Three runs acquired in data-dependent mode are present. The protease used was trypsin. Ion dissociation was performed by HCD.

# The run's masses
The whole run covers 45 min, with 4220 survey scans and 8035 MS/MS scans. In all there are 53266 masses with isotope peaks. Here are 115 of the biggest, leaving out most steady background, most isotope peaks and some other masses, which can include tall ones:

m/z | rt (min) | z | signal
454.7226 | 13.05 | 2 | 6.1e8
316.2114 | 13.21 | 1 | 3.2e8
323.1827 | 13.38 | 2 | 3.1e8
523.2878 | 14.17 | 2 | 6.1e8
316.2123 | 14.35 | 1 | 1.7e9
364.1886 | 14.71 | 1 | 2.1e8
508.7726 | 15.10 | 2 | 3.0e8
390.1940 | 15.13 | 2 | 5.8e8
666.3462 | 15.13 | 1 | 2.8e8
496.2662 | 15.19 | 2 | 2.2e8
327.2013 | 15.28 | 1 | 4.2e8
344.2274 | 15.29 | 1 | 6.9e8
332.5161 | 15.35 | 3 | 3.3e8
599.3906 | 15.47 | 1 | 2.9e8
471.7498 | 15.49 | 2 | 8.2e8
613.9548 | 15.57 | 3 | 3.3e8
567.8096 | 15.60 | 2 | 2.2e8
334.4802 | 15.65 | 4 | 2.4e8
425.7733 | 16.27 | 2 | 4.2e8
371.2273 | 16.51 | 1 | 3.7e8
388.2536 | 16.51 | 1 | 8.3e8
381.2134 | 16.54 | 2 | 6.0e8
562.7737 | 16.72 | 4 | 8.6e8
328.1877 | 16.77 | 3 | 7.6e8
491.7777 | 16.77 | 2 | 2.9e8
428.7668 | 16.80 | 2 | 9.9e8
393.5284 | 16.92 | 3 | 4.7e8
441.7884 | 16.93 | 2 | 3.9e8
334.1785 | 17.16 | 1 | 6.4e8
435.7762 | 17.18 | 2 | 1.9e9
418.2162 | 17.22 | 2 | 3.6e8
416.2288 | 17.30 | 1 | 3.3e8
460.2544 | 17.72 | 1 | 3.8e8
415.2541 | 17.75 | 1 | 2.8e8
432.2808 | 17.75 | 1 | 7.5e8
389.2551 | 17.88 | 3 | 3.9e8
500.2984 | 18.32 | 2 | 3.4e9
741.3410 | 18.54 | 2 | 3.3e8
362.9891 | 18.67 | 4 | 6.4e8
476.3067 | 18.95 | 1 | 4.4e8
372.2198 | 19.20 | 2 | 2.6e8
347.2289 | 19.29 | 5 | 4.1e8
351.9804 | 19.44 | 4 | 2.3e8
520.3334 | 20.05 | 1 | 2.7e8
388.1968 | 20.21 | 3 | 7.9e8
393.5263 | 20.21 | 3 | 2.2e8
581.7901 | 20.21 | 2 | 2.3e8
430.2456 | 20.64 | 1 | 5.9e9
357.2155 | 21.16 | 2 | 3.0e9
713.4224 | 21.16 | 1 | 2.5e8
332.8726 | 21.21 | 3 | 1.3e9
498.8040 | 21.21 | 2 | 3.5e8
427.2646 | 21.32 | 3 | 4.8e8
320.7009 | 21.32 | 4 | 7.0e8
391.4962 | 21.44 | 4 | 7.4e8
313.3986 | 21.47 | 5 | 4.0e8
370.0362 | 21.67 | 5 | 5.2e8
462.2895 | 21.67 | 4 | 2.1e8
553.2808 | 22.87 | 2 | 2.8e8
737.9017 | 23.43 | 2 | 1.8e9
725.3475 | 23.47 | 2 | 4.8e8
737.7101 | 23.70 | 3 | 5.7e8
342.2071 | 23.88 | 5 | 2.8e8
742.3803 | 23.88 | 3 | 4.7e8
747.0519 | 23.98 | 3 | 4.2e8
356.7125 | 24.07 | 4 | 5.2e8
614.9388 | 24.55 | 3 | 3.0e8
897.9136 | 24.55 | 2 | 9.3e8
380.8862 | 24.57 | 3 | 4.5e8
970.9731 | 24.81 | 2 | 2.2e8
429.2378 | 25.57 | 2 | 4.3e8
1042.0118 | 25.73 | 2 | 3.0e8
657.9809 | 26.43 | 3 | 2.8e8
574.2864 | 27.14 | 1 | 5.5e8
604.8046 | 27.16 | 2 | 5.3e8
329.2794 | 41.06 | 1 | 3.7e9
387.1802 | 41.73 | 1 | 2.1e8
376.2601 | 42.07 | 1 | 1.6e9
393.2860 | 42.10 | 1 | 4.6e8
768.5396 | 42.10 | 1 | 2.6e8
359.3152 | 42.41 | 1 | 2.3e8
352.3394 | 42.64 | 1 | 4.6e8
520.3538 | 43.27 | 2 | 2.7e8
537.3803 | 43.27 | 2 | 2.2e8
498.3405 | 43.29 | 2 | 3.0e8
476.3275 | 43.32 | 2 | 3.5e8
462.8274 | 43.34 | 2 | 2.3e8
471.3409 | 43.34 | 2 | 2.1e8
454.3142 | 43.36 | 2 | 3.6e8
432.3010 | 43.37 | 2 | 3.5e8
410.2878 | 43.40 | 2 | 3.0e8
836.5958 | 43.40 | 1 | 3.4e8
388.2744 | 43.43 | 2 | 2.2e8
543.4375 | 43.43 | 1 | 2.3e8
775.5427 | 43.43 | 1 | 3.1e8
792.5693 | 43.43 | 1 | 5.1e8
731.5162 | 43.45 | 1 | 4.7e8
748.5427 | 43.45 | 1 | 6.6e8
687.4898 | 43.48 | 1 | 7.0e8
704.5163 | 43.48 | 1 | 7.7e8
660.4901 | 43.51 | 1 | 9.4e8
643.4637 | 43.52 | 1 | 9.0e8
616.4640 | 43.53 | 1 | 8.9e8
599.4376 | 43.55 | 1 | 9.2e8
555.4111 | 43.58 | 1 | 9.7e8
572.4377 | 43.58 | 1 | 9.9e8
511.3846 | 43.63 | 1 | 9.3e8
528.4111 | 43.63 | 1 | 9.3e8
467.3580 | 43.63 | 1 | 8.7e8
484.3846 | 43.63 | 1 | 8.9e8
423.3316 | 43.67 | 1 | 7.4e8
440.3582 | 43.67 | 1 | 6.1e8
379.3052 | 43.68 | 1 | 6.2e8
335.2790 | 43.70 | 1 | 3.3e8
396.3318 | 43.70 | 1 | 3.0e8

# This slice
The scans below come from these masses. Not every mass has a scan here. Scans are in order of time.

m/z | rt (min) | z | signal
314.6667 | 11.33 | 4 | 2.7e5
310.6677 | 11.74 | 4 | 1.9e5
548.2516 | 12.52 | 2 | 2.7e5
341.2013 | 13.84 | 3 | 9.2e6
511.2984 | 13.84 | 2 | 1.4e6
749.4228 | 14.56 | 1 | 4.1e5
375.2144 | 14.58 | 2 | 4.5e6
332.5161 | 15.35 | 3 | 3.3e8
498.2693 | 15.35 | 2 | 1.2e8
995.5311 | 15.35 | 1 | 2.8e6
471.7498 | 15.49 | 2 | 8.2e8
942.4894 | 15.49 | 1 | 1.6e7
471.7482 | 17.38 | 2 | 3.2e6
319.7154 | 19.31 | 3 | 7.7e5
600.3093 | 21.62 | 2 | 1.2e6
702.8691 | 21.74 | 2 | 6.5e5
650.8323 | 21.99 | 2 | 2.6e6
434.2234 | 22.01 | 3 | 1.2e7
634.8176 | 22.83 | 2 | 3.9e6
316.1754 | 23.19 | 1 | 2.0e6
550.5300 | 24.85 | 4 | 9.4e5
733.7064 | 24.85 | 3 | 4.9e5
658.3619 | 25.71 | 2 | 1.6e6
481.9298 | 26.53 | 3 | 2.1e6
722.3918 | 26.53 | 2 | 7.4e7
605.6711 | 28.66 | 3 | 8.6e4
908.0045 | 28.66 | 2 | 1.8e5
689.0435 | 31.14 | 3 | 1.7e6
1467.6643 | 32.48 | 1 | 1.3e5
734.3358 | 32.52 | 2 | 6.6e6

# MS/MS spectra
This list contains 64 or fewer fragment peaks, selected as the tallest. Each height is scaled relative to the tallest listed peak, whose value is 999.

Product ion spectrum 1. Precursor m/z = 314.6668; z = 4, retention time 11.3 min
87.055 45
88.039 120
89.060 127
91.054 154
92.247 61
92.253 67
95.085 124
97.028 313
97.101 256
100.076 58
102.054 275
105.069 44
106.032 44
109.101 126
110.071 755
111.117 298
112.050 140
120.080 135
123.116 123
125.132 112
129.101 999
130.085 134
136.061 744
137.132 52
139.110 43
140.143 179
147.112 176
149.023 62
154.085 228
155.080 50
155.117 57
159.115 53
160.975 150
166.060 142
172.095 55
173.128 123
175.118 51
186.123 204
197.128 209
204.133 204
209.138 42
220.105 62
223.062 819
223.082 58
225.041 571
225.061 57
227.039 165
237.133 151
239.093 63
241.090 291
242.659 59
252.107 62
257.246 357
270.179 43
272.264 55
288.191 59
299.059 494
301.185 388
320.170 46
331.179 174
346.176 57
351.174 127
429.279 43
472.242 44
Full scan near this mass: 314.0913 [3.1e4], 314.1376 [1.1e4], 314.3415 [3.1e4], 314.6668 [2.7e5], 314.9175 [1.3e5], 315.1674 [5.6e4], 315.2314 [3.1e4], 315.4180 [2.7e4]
Top hit: TVHNVEM[Oxidation]KPGK (prob. 0.65)
Peak identities: 147.112 -> y1; 204.133 -> y2; 301.185 -> y3; 429.279 -> y4; 129.101 -> y1-H2O; 130.085 -> y1-NH3; 186.123 -> y2-H2O; 320.170 -> b3-H2O; 173.128 -> a2; 87.055 -> imm N; 102.054 -> imm E; 110.071 -> imm H

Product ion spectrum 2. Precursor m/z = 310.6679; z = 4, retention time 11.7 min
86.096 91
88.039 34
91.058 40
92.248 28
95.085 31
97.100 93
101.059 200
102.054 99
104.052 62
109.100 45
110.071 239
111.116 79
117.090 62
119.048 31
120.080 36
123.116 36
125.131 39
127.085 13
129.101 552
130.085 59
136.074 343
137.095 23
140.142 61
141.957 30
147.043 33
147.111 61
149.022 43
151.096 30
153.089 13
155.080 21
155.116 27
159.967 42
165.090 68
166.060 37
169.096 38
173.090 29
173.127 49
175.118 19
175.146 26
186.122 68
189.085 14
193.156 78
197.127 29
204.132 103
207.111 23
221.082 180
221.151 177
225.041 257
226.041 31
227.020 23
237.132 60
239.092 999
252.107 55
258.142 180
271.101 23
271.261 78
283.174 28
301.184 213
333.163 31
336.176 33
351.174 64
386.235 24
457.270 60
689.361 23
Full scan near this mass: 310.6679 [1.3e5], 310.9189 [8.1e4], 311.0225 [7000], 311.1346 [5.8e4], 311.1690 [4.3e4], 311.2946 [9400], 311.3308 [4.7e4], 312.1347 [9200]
Top hit: TVHNVEMKPGK (prob. 0.70)
Peak identities: 147.111 -> y1; 204.132 -> y2; 301.184 -> y3; 151.096 -> y3^2+; 689.361 -> y6; 129.101 -> y1-H2O; 130.085 -> y1-NH3; 186.122 -> y2-H2O; 283.174 -> y3-H2O; 336.176 -> y6-H2O^2+; 173.127 -> a2; 102.054 -> imm E; 104.052 -> imm M; 110.071 -> imm H

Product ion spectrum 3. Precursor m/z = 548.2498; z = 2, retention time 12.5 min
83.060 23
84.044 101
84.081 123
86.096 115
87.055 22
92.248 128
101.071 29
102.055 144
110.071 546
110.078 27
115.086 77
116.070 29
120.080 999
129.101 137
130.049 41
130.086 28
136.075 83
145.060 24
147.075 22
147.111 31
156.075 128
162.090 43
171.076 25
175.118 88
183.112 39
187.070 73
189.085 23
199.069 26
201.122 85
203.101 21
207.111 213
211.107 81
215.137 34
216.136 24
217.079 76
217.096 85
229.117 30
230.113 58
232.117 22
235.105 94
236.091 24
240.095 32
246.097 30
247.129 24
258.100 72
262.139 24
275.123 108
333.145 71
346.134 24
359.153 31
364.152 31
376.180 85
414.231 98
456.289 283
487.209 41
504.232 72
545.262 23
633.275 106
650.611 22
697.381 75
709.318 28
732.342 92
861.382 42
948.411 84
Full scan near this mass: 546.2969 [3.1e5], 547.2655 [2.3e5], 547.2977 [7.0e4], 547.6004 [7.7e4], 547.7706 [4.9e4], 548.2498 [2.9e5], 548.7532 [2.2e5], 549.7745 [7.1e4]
Top hit: FSEVEQNDK (prob. 0.99)
Peak identities: 147.111 -> y1; 262.139 -> y2; 376.180 -> y3; 504.232 -> y4; 633.275 -> y5; 732.342 -> y6; 861.382 -> y7; 948.411 -> y8; 235.105 -> b2; 364.152 -> b3; 129.101 -> y1-H2O; 130.086 -> y1-NH3; 359.153 -> y3-NH3; 487.209 -> y4-NH3; 217.096 -> b2-H2O; 346.134 -> b3-H2O; 207.111 -> a2; 84.044 -> imm E-H2O; 84.081 -> imm K-NH3; 87.055 -> imm N; 101.071 -> imm Q; 102.055 -> imm E; 120.080 -> imm F

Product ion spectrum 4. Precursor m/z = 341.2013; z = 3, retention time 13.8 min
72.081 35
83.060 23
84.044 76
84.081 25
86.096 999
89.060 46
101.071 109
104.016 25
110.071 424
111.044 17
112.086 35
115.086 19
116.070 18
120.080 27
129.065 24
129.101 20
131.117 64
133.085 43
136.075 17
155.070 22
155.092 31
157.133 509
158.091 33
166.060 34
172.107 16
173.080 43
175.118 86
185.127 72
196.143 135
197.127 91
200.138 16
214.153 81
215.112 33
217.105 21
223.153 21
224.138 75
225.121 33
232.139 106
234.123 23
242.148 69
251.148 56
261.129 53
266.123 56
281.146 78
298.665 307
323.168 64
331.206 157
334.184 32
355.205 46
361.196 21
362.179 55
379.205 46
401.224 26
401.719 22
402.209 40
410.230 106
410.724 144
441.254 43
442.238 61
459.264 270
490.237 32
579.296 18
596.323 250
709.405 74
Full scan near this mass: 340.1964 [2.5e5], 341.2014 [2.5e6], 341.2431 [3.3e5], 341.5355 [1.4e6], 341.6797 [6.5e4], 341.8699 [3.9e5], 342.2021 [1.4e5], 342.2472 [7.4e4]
Top hit: ALQLHQVGR (prob. 0.99)
Peak identities: 175.118 -> y1; 232.139 -> y2; 331.206 -> y3; 459.264 -> y4; 596.323 -> y5; 298.665 -> y5^2+; 709.405 -> y6; 355.205 -> y6^2+; 185.127 -> b2; 158.091 -> y1-NH3; 215.112 -> y2-NH3; 441.254 -> y4-H2O; 442.238 -> y4-NH3; 579.296 -> y5-NH3; 410.724 -> y7-NH3^2+; 157.133 -> a2; 214.153 -> internal LQ-CO; 223.153 -> internal LH-CO; 242.148 -> internal LQ; 251.148 -> internal LH; 266.123 -> internal HQ; 379.205 -> internal QLH; 72.081 -> imm V; 84.044 -> imm Q-NH3; 86.096 -> imm L/I; 101.071 -> imm Q; 110.071 -> imm H; 112.086 -> imm R-NH3

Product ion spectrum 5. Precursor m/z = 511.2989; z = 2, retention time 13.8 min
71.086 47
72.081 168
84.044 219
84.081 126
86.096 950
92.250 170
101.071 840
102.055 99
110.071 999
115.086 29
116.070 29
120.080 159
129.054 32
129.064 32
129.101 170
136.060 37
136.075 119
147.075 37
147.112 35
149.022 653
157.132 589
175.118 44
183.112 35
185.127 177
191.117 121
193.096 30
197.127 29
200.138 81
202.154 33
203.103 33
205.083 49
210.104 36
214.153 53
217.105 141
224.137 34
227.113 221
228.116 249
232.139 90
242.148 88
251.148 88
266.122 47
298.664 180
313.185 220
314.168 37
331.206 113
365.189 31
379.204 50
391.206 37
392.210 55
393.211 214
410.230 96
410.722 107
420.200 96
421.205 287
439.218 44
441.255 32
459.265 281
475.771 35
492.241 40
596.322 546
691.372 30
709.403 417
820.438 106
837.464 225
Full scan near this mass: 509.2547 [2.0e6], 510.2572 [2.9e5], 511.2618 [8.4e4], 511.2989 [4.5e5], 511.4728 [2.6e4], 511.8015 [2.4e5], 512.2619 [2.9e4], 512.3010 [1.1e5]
Same neutral mass as scan 4, at another charge and at about the same time. Recurring here: that scan's b2, y1, y2, y3, y4, y5, y5^2+ and y6.
Top hit: ALQLHQVGR (prob. 0.99)
Peak identities: 175.118 -> y1; 232.139 -> y2; 331.206 -> y3; 459.265 -> y4; 596.322 -> y5; 298.664 -> y5^2+; 709.403 -> y6; 837.464 -> y7; 185.127 -> b2; 313.185 -> b3; 441.255 -> y4-H2O; 820.438 -> y7-NH3; 410.722 -> y7-NH3^2+; 157.132 -> a2; 214.153 -> internal LQ-CO; 242.148 -> internal LQ; 251.148 -> internal LH; 266.122 -> internal HQ; 365.189 -> internal HQV; 379.204 -> internal QLH; 72.081 -> imm V; 84.044 -> imm Q-NH3; 86.096 -> imm L/I; 101.071 -> imm Q; 110.071 -> imm H

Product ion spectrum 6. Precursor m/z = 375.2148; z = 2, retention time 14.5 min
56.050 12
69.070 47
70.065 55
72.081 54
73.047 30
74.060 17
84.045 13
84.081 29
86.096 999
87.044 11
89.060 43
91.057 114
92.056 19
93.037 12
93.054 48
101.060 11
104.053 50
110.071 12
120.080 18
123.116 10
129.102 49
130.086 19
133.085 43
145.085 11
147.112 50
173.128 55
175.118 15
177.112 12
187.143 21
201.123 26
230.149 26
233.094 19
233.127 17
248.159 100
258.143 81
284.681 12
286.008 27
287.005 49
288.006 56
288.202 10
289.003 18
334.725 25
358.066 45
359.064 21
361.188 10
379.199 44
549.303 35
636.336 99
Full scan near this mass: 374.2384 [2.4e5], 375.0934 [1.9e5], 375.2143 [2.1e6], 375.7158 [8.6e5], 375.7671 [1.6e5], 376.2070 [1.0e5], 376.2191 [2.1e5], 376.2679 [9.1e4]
Top hit: ISGLMTK (prob. 0.99)
Peak identities: 147.112 -> y1; 248.159 -> y2; 379.199 -> y3; 549.303 -> y5; 636.336 -> y6; 201.123 -> b2; 258.143 -> b3; 129.102 -> y1-H2O; 130.086 -> y1-NH3; 361.188 -> y3-H2O; 173.128 -> a2; 230.149 -> a3; 233.094 -> internal MT; 74.060 -> imm T; 84.081 -> imm K-NH3; 86.096 -> imm L/I; 104.053 -> imm M

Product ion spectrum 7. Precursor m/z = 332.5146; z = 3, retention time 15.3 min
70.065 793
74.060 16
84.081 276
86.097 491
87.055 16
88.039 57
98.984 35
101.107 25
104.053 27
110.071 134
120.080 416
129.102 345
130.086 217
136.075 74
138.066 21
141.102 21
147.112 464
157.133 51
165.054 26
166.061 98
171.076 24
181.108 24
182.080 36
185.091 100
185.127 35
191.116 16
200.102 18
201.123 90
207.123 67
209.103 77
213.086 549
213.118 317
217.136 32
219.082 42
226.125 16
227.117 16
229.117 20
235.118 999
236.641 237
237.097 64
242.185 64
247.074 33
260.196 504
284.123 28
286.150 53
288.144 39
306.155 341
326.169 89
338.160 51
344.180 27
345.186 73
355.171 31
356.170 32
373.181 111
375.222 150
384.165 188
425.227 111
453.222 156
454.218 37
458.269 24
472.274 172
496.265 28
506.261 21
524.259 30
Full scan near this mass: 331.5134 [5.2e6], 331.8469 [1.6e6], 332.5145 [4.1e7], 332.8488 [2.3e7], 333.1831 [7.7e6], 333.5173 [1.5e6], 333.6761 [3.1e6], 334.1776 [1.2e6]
Top hit: PHAFAPDLK (prob. 0.99)
Peak identities: 147.112 -> y1; 74.060 -> y1^2+; 260.196 -> y2; 375.222 -> y3; 472.274 -> y4; 236.641 -> y4^2+; 235.118 -> b2; 306.155 -> b3; 453.222 -> b4; 227.117 -> b4^2+; 524.259 -> b5; 129.102 -> y1-H2O; 130.086 -> y1-NH3; 242.185 -> y2-H2O; 288.144 -> b3-H2O; 207.123 -> a2; 425.227 -> a4; 496.265 -> a5; 181.108 -> internal HA-CO; 185.091 -> internal PD-CO; 201.123 -> internal DL-CO; 209.103 -> internal HA; 213.086 -> internal PD; 229.117 -> internal DL; 284.123 -> internal APD; 326.169 -> internal PDL; 356.170 -> internal HAF; 70.065 -> imm P; 84.081 -> imm K-NH3; 86.097 -> imm L/I; 88.039 -> imm D; 101.107 -> imm K; 110.071 -> imm H; 120.080 -> imm F

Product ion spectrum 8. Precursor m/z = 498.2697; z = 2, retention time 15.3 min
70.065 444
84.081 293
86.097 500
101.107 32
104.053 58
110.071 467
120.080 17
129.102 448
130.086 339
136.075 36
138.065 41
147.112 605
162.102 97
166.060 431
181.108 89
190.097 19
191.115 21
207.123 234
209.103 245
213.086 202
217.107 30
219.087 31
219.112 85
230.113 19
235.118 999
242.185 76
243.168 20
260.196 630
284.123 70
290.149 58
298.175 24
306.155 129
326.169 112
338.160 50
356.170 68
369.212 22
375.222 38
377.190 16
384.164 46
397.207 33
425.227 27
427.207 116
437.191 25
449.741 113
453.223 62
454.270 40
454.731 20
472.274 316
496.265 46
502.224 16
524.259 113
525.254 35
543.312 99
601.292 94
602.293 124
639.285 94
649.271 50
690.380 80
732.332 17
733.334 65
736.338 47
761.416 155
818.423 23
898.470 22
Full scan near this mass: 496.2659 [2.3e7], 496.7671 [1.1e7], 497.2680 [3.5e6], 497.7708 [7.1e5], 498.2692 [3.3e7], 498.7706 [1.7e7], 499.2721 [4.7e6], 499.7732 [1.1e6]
The same neutral mass as scan 7, in a different charge state and at about the same time. Recurring here: scan 7's b2, b3, b4, b5, y1, y2, y3 and y4.
Top hit: PHAFAPDLK (prob. 0.99)
Peak identities: 147.112 -> y1; 260.196 -> y2; 375.222 -> y3; 472.274 -> y4; 543.312 -> y5; 690.380 -> y6; 761.416 -> y7; 898.470 -> y8; 449.741 -> y8^2+; 235.118 -> b2; 306.155 -> b3; 453.223 -> b4; 524.259 -> b5; 736.338 -> b7; 129.102 -> y1-H2O; 130.086 -> y1-NH3; 242.185 -> y2-H2O; 243.168 -> y2-NH3; 217.107 -> b2-H2O; 207.123 -> a2; 425.227 -> a4; 496.265 -> a5; 181.108 -> internal HA-CO; 209.103 -> internal HA; 213.086 -> internal PD; 219.112 -> internal AF; 284.123 -> internal APD; 290.149 -> internal AFA; 326.169 -> internal PDL; 356.170 -> internal HAF; 397.207 -> internal APDL; 427.207 -> internal HAFA; 70.065 -> imm P; 84.081 -> imm K-NH3; 86.097 -> imm L/I; 101.107 -> imm K; 110.071 -> imm H; 120.080 -> imm F

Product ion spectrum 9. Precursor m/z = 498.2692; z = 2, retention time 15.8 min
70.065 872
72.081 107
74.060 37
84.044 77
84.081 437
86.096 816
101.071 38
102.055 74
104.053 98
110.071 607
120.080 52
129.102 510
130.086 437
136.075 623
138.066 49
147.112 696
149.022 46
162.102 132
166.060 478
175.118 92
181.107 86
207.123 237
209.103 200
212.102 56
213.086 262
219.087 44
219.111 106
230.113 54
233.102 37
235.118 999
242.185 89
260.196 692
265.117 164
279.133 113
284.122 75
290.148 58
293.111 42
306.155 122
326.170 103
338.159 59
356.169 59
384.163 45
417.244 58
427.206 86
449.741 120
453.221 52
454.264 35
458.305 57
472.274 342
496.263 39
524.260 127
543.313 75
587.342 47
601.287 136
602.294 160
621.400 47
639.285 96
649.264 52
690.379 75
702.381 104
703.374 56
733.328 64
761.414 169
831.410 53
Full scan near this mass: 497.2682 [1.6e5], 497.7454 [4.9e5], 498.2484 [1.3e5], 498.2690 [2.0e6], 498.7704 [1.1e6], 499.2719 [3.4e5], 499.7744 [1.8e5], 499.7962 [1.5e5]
Same precursor as scan 8. Recurring here: scan 8's b5, y1, y2, y4, y5, y6, y7 and y8^2+.
Top hit: PHAFAPDLK (prob. 0.99)
Peak identities: 147.112 -> y1; 260.196 -> y2; 472.274 -> y4; 543.313 -> y5; 690.379 -> y6; 761.414 -> y7; 449.741 -> y8^2+; 235.118 -> b2; 306.155 -> b3; 453.221 -> b4; 524.260 -> b5; 129.102 -> y1-H2O; 130.086 -> y1-NH3; 242.185 -> y2-H2O; 454.264 -> y4-H2O; 831.410 -> b8-H2O; 207.123 -> a2; 496.263 -> a5; 181.107 -> internal HA-CO; 209.103 -> internal HA; 213.086 -> internal PD; 219.111 -> internal AF; 284.122 -> internal APD; 290.148 -> internal AFA; 326.170 -> internal PDL; 356.169 -> internal HAF; 427.206 -> internal HAFA; 70.065 -> imm P; 84.081 -> imm K-NH3; 86.096 -> imm L/I; 110.071 -> imm H; 120.080 -> imm F

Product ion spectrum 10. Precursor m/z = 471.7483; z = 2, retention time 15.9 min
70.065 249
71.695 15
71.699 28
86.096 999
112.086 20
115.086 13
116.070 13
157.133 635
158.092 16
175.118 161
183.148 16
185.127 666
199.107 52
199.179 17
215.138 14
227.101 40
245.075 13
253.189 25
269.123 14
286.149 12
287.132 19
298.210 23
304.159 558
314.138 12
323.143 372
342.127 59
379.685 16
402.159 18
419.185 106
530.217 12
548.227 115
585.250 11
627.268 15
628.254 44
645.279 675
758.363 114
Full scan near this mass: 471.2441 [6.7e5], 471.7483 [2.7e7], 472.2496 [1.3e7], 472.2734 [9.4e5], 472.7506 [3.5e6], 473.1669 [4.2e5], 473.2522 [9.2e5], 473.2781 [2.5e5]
Top hit: ALLPEDER (prob. 0.99)
Peak identities: 175.118 -> y1; 304.159 -> y2; 419.185 -> y3; 548.227 -> y4; 645.279 -> y5; 323.143 -> y5^2+; 758.363 -> y6; 379.685 -> y6^2+; 185.127 -> b2; 298.210 -> b3; 158.092 -> y1-NH3; 286.149 -> y2-H2O; 287.132 -> y2-NH3; 402.159 -> y3-NH3; 530.217 -> y4-H2O; 627.268 -> y5-H2O; 628.254 -> y5-NH3; 314.138 -> y5-H2O^2+; 157.133 -> a2; 199.107 -> internal PE-CO; 227.101 -> internal PE; 245.075 -> internal ED; 342.127 -> internal PED; 70.065 -> imm P; 86.096 -> imm L/I; 112.086 -> imm R-NH3

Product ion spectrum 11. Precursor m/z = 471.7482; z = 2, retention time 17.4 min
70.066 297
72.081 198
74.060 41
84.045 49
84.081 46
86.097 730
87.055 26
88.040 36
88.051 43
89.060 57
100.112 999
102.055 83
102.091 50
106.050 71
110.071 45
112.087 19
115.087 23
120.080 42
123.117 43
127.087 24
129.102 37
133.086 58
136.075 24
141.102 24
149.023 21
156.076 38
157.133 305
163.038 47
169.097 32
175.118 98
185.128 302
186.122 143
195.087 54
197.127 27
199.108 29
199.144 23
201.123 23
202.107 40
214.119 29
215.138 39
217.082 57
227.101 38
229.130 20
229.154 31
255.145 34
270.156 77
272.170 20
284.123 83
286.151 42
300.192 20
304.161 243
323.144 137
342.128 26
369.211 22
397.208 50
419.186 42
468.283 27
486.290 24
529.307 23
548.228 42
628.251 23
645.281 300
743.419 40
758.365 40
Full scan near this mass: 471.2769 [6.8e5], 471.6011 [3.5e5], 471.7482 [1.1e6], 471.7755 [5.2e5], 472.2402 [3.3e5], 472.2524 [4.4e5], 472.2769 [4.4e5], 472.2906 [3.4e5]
Same precursor as scan 10. Shared peaks include that scan's b2, y1, y2, y3, y4, y5, y5^2+ and y6.
Top hit: ALLPEDER (prob. 0.99)
Peak identities: 175.118 -> y1; 304.161 -> y2; 419.186 -> y3; 548.228 -> y4; 645.281 -> y5; 323.144 -> y5^2+; 758.365 -> y6; 185.128 -> b2; 286.151 -> y2-H2O; 628.251 -> y5-NH3; 157.133 -> a2; 199.108 -> internal PE-CO; 227.101 -> internal PE; 342.128 -> internal PED; 70.066 -> imm P; 84.045 -> imm E-H2O; 86.097 -> imm L/I; 88.040 -> imm D; 102.055 -> imm E; 112.087 -> imm R-NH3

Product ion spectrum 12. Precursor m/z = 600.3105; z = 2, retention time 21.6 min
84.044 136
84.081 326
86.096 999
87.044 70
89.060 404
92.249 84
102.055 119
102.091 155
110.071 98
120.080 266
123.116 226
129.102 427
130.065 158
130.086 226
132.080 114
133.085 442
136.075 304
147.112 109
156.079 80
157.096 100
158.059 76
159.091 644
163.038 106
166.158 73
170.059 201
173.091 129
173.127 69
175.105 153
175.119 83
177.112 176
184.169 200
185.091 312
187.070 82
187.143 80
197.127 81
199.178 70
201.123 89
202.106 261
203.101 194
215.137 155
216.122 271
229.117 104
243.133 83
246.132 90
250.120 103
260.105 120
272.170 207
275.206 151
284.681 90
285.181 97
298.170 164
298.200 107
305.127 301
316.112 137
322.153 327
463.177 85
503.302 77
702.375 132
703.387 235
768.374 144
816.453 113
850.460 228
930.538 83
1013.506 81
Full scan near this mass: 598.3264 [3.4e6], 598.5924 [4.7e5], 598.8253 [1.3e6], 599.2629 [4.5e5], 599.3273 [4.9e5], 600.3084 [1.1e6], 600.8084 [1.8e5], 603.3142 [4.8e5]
Top hit: WYFGEELKK (prob. 0.65)
Peak identities: 147.112 -> y1; 275.206 -> y2; 703.387 -> y6; 850.460 -> y7; 129.102 -> y1-H2O; 130.086 -> y1-NH3; 322.153 -> a2; 316.112 -> internal GEE; 84.044 -> imm E-H2O; 84.081 -> imm K-NH3; 86.096 -> imm L/I; 102.055 -> imm E; 120.080 -> imm F; 136.075 -> imm Y; 159.091 -> imm W

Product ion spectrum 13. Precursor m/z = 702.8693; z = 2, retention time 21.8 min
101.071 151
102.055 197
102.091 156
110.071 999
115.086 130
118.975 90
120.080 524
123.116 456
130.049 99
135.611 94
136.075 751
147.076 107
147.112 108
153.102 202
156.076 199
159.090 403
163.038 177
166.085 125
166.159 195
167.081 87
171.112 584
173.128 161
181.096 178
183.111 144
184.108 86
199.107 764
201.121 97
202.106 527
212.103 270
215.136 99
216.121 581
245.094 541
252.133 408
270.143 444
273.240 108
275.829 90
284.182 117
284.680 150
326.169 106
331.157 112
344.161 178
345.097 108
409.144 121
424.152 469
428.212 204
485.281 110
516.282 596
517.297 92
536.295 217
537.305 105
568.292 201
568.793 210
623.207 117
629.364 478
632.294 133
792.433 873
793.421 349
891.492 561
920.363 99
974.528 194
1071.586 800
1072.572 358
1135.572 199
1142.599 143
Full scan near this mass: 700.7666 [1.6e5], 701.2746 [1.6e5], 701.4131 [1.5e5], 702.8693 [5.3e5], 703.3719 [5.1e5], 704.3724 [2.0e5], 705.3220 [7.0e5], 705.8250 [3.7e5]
Top hit: TPAPM[Oxidation]VYIGNLGR (prob. 0.99)
Peak identities: 516.282 -> y5; 629.364 -> y6; 792.433 -> y7; 891.492 -> y8; 1135.572 -> y10; 568.292 -> y10^2+; 199.107 -> b2; 270.143 -> b3; 974.528 -> y9-CH4SO; 1071.586 -> y10-CH4SO; 536.295 -> y10-CH4SO^2+; 181.096 -> b2-H2O; 252.133 -> b3-H2O; 171.112 -> a2; 344.161 -> internal PM[Oxidation]V; 136.075 -> imm Y; 568.793 -> y10^2+ M+1

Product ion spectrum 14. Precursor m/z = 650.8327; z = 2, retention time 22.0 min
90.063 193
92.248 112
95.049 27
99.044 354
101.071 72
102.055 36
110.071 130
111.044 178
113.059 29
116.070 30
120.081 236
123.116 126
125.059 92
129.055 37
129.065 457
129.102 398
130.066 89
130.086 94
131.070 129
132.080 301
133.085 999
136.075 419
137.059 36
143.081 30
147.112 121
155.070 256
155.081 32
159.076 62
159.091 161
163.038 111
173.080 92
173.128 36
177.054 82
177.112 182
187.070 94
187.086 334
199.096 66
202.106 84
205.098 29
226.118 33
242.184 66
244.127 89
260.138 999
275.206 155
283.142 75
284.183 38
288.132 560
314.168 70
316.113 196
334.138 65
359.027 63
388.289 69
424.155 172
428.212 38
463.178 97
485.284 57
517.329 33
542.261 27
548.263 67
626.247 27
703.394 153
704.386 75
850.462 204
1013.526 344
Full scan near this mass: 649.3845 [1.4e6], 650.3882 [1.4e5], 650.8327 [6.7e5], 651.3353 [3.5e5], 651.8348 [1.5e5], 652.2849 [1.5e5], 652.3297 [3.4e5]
Top hit: TWYFGEELKK (prob. 0.99)
Peak identities: 147.112 -> y1; 275.206 -> y2; 388.289 -> y3; 517.329 -> y4; 703.394 -> y6; 850.462 -> y7; 1013.526 -> y8; 288.132 -> b2; 129.102 -> y1-H2O; 130.086 -> y1-NH3; 260.138 -> a2; 316.113 -> internal GEE; 334.138 -> internal FGE; 463.178 -> internal FGEE; 102.055 -> imm E; 120.081 -> imm F; 136.075 -> imm Y; 159.091 -> imm W

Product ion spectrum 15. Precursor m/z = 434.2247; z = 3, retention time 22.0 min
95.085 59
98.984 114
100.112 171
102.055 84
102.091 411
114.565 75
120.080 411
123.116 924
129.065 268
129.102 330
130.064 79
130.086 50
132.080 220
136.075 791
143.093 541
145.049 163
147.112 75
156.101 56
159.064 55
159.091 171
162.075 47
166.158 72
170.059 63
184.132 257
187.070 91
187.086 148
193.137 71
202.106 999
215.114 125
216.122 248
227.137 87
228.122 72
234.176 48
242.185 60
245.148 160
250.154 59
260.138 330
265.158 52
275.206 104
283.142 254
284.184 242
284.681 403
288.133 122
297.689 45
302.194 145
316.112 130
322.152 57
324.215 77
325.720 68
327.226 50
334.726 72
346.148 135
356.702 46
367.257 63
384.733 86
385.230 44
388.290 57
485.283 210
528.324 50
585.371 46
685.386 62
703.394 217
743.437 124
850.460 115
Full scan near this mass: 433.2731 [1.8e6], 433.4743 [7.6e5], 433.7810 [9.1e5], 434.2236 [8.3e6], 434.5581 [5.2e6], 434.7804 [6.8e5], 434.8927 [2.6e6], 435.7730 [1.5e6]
The same neutral mass as scan 14, at another charge and at about the same time. Recurring here: scan 14's b2, y1, y2, y3, y6 and y7.
Top hit: TWYFGEELKK (prob. 0.90)
Peak identities: 147.112 -> y1; 275.206 -> y2; 388.290 -> y3; 703.394 -> y6; 850.460 -> y7; 288.133 -> b2; 129.102 -> y1-H2O; 130.086 -> y1-NH3; 685.386 -> y6-H2O; 260.138 -> a2; 316.112 -> internal GEE; 102.055 -> imm E; 120.080 -> imm F; 136.075 -> imm Y; 159.091 -> imm W

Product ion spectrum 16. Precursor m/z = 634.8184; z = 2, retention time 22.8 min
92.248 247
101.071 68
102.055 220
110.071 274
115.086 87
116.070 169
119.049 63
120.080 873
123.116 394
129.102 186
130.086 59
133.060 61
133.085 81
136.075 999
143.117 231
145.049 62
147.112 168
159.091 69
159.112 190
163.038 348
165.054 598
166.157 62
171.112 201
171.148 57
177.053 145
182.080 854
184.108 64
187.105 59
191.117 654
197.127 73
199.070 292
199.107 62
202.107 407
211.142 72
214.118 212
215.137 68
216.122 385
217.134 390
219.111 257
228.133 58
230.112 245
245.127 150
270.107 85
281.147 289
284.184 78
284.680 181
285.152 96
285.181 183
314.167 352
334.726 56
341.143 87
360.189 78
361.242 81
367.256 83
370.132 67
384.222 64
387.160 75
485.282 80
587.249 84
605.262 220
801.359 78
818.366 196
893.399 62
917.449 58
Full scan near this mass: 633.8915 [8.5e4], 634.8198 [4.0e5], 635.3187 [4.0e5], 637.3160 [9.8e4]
Top hit: AFSGGNAVNVAVY (prob. 0.99)
Peak identities: 182.080 -> y1; 281.147 -> y2; 219.111 -> b2; 605.262 -> b7; 818.366 -> b9; 917.449 -> b10; 587.249 -> b7-H2O; 191.117 -> a2; 285.152 -> internal NAV; 384.222 -> internal AVNV; 120.080 -> imm F; 136.075 -> imm Y

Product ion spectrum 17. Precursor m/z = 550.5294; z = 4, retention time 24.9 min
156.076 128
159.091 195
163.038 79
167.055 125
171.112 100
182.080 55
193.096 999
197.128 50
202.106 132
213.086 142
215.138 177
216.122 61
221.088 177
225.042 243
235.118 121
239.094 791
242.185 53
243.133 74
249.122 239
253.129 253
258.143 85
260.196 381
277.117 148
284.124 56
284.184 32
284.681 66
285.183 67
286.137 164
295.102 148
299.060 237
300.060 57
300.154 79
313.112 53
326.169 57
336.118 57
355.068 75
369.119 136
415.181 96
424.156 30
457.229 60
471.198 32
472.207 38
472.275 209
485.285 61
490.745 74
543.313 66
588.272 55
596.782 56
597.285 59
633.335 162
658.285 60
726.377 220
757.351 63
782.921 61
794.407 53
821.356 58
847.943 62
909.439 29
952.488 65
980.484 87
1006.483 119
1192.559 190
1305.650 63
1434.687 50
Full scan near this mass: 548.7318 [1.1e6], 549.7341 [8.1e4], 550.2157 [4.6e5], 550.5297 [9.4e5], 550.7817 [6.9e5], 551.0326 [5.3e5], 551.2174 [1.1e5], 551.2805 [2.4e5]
Against scan 8, this peptide measures about 1203.56 Da heavier. The peaks in common include that scan's y2, y4 and y5.
Top hit: GYDGIEIWGGRPHAFAPDLK (prob. 0.90)
Peak identities: 260.196 -> y2; 472.275 -> y4; 543.313 -> y5; 633.335 -> y12^2+; 726.377 -> y13^2+; 782.921 -> y14^2+; 221.088 -> b2; 336.118 -> b3; 242.185 -> y2-H2O; 193.096 -> a2; 284.124 -> internal APD; 286.137 -> internal DGI; 300.154 -> internal GIE; 326.169 -> internal PDL; 415.181 -> internal DGIE; 457.229 -> internal WGGR; 159.091 -> imm W

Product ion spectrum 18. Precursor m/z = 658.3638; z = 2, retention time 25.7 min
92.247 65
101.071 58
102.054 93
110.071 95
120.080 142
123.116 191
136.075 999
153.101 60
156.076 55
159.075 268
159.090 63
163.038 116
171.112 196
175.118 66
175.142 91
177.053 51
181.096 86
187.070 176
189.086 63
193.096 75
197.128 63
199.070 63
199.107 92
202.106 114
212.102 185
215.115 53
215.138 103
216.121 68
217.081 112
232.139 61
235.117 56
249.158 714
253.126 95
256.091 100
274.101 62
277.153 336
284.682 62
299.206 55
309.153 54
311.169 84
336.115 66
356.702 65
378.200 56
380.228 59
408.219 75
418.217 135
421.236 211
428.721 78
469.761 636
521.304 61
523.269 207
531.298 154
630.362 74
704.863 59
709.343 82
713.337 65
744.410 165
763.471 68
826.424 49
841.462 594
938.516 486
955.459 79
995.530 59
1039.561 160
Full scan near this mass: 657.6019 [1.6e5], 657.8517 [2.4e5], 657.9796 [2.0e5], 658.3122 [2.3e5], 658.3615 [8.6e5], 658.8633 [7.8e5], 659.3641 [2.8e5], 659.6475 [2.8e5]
Top hit: YLTPPNVIWGR (prob. 0.99)
Peak identities: 175.118 -> y1; 232.139 -> y2; 418.217 -> y3; 531.298 -> y4; 630.362 -> y5; 744.410 -> y6; 841.462 -> y7; 421.236 -> y7^2+; 938.516 -> y8; 469.761 -> y8^2+; 1039.561 -> y9; 277.153 -> b2; 378.200 -> b3; 215.115 -> y2-NH3; 249.158 -> a2; 171.112 -> internal TP-CO; 181.096 -> internal TP-H2O; 197.128 -> internal LT-H2O; 199.107 -> internal TP; 212.102 -> internal PN; 215.138 -> internal LT; 309.153 -> internal PPN; 311.169 -> internal PNV; 408.219 -> internal PPNV; 521.304 -> internal PPNVI; 136.075 -> imm Y; 159.090 -> imm W

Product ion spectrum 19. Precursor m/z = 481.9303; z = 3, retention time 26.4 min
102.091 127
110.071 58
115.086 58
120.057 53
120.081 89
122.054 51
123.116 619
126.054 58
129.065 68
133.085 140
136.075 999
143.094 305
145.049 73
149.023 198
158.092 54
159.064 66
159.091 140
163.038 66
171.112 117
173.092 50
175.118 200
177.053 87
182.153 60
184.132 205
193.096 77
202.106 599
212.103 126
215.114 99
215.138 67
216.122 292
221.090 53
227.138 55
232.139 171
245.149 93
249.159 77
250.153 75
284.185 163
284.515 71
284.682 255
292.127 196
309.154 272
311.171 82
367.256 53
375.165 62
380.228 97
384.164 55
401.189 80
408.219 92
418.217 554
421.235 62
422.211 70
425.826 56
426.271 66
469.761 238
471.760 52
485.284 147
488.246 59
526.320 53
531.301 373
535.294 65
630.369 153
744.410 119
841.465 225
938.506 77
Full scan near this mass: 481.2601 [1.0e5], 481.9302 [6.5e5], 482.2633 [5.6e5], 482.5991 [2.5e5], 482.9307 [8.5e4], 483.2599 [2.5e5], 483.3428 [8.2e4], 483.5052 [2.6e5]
Compared with scan 18, this peptide measures about 128.06 Da heavier. Shared peaks include that scan's y2, y3, y4, y5, y6, y7, y7^2+ and y8^2+.
Top hit: AGYLTPPNVIWGR (prob. 0.99)
Peak identities: 175.118 -> y1; 232.139 -> y2; 418.217 -> y3; 531.301 -> y4; 630.369 -> y5; 744.410 -> y6; 841.465 -> y7; 421.235 -> y7^2+; 469.761 -> y8^2+; 129.065 -> b2; 292.127 -> b3; 158.092 -> y1-NH3; 215.114 -> y2-NH3; 401.189 -> y3-NH3; 488.246 -> b5-H2O; 193.096 -> internal GY-CO; 212.103 -> internal PN; 215.138 -> internal LT; 221.090 -> internal GY; 309.154 -> internal PPN; 311.171 -> internal PNV; 408.219 -> internal PPNV; 136.075 -> imm Y; 159.091 -> imm W

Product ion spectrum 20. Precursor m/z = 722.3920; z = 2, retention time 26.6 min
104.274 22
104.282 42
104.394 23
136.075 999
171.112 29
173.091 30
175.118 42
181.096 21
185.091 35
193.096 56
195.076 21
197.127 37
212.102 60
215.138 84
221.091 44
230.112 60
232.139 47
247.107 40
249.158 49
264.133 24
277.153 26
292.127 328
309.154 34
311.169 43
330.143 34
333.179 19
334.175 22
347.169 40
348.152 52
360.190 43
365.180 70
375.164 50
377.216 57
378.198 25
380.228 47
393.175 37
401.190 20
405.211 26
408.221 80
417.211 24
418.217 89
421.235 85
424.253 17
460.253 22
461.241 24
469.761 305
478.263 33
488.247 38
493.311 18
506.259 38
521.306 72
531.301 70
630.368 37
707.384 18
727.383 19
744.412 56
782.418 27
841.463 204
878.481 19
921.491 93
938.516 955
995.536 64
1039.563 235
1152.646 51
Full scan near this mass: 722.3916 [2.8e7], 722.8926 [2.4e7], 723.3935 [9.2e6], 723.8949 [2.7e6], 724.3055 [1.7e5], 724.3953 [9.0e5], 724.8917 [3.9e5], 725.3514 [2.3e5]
The same neutral mass as scan 19, at another charge and at about the same time. The peaks in common include that scan's y2, y3, y4, y5, y6, y7, y7^2+ and y8^2+.
Top hit: AGYLTPPNVIWGR (prob. 0.99)
Peak identities: 175.118 -> y1; 232.139 -> y2; 418.217 -> y3; 531.301 -> y4; 630.368 -> y5; 744.412 -> y6; 841.463 -> y7; 421.235 -> y7^2+; 938.516 -> y8; 469.761 -> y8^2+; 1039.563 -> y9; 1152.646 -> y10; 292.127 -> b3; 405.211 -> b4; 506.259 -> b5; 401.190 -> y3-NH3; 727.383 -> y6-NH3; 921.491 -> y8-NH3; 488.247 -> b5-H2O; 264.133 -> a3; 377.216 -> a4; 478.263 -> a5; 193.096 -> internal GY-CO; 197.127 -> internal LT-H2O; 212.102 -> internal PN; 215.138 -> internal LT; 221.091 -> internal GY; 249.158 -> internal YL-CO; 277.153 -> internal YL; 309.154 -> internal PPN; 311.169 -> internal PNV; 334.175 -> internal GYL; 360.190 -> internal YLT-H2O; 378.198 -> internal YLT; 408.221 -> internal PPNV; 424.253 -> internal PNVI; 521.306 -> internal PPNVI; 707.384 -> internal PPNVIW; 136.075 -> imm Y

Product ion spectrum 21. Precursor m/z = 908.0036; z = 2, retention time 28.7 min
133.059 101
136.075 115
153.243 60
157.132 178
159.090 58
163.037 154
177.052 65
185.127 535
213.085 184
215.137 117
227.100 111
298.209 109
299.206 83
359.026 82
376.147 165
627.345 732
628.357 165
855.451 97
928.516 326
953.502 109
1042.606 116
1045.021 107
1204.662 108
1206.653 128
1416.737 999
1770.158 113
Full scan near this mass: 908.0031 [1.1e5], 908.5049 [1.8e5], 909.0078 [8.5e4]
Top hit: AILTPDYLSTLPQLNR (prob. 0.90)
Peak identities: 627.345 -> y5; 928.516 -> y8; 1204.662 -> y10; 1416.737 -> y12; 185.127 -> b2; 298.209 -> b3; 157.132 -> a2; 213.085 -> internal PD; 215.137 -> internal LT; 376.147 -> internal PDY; 136.075 -> imm Y

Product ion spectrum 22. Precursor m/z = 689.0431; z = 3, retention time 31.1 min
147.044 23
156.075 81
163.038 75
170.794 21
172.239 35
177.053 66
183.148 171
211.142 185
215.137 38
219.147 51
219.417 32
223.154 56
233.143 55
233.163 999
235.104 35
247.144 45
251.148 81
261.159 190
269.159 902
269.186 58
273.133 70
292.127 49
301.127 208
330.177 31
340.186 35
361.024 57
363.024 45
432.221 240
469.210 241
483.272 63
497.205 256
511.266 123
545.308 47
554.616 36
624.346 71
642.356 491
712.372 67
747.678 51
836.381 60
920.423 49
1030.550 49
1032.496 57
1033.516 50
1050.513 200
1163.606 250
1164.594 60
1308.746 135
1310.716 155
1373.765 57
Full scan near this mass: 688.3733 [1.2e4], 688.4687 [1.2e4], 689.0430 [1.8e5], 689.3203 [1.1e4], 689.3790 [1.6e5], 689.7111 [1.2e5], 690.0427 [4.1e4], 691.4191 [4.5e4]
Top hit: LFSTGNHPIETLLPLYHL (prob. 0.90)
Peak identities: 269.159 -> y2; 432.221 -> y3; 545.308 -> y4; 642.356 -> y5; 1308.746 -> y11; 261.159 -> b2; 712.372 -> b13^2+; 251.148 -> y2-H2O; 330.177 -> b3-H2O; 233.163 -> a2; 183.148 -> internal PI-CO; 211.142 -> internal PI; 215.137 -> internal TL; 273.133 -> internal YH-CO; 301.127 -> internal YH; 340.186 -> internal PIE; 511.266 -> internal PLYH

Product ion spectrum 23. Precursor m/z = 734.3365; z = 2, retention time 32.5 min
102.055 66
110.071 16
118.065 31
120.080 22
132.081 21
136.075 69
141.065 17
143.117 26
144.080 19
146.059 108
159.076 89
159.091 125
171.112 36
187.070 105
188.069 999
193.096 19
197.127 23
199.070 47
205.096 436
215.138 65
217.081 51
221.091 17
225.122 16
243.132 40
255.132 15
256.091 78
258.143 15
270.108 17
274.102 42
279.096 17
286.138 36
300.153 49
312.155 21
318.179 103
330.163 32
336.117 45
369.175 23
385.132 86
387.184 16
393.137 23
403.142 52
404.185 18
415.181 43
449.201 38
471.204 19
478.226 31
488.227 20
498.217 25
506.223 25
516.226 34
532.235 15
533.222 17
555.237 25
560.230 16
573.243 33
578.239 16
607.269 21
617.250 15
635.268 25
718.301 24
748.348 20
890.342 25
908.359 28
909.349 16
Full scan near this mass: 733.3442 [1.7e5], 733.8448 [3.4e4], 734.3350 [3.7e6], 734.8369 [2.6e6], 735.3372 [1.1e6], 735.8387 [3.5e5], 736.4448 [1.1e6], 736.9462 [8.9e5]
Top hit: DASELGYDGIEIW (prob. 0.99)
Peak identities: 205.096 -> y1; 318.179 -> y2; 187.070 -> b2; 274.102 -> b3; 403.142 -> b4; 516.226 -> b5; 573.243 -> b6; 908.359 -> b9; 256.091 -> b3-H2O; 385.132 -> b4-H2O; 498.217 -> b5-H2O; 555.237 -> b6-H2O; 718.301 -> b7-H2O; 890.342 -> b9-H2O; 159.076 -> a2; 286.138 -> internal DGI; 300.153 -> internal ELG; 312.155 -> internal SEL-H2O; 330.163 -> internal SEL; 336.117 -> internal GYD; 387.184 -> internal SELG; 393.137 -> internal GYDG; 415.181 -> internal DGIE; 449.201 -> internal LGYD; 102.055 -> imm E; 136.075 -> imm Y; 159.091 -> imm W

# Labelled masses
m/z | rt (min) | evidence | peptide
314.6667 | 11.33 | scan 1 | TVHNVEM[Oxidation]KPGK (uncertain)
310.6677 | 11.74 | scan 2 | TVHNVEMKPGK (uncertain)
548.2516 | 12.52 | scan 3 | FSEVEQNDK
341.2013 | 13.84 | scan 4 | ALQLHQVGR
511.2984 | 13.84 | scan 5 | ALQLHQVGR
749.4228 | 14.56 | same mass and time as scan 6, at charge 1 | ISGLMTK
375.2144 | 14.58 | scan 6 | ISGLMTK
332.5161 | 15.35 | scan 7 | PHAFAPDLK
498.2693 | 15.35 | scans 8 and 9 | PHAFAPDLK
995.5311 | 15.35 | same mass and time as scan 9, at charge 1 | PHAFAPDLK
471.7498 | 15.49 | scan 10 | ALLPEDER
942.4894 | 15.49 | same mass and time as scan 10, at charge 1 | ALLPEDER
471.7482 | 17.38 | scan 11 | ALLPEDER
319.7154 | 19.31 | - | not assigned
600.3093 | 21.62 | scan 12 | WYFGEELKK (uncertain)
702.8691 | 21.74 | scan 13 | TPAPM[Oxidation]VYIGNLGR
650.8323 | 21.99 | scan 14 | TWYFGEELKK
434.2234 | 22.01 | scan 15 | TWYFGEELKK
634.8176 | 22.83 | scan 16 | AFSGGNAVNVAVY
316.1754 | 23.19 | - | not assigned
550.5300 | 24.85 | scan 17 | GYDGIEIWGGRPHAFAPDLK
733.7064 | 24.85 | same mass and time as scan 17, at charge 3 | GYDGIEIWGGRPHAFAPDLK
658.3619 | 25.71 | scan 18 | YLTPPNVIWGR
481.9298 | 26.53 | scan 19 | AGYLTPPNVIWGR
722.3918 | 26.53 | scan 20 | AGYLTPPNVIWGR
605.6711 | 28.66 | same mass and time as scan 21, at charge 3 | AILTPDYLSTLPQLNR
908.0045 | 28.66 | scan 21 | AILTPDYLSTLPQLNR
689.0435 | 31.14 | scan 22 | LFSTGNHPIETLLPLYHL
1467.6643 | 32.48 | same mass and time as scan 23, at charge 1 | DASELGYDGIEIW
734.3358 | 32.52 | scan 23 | DASELGYDGIEIW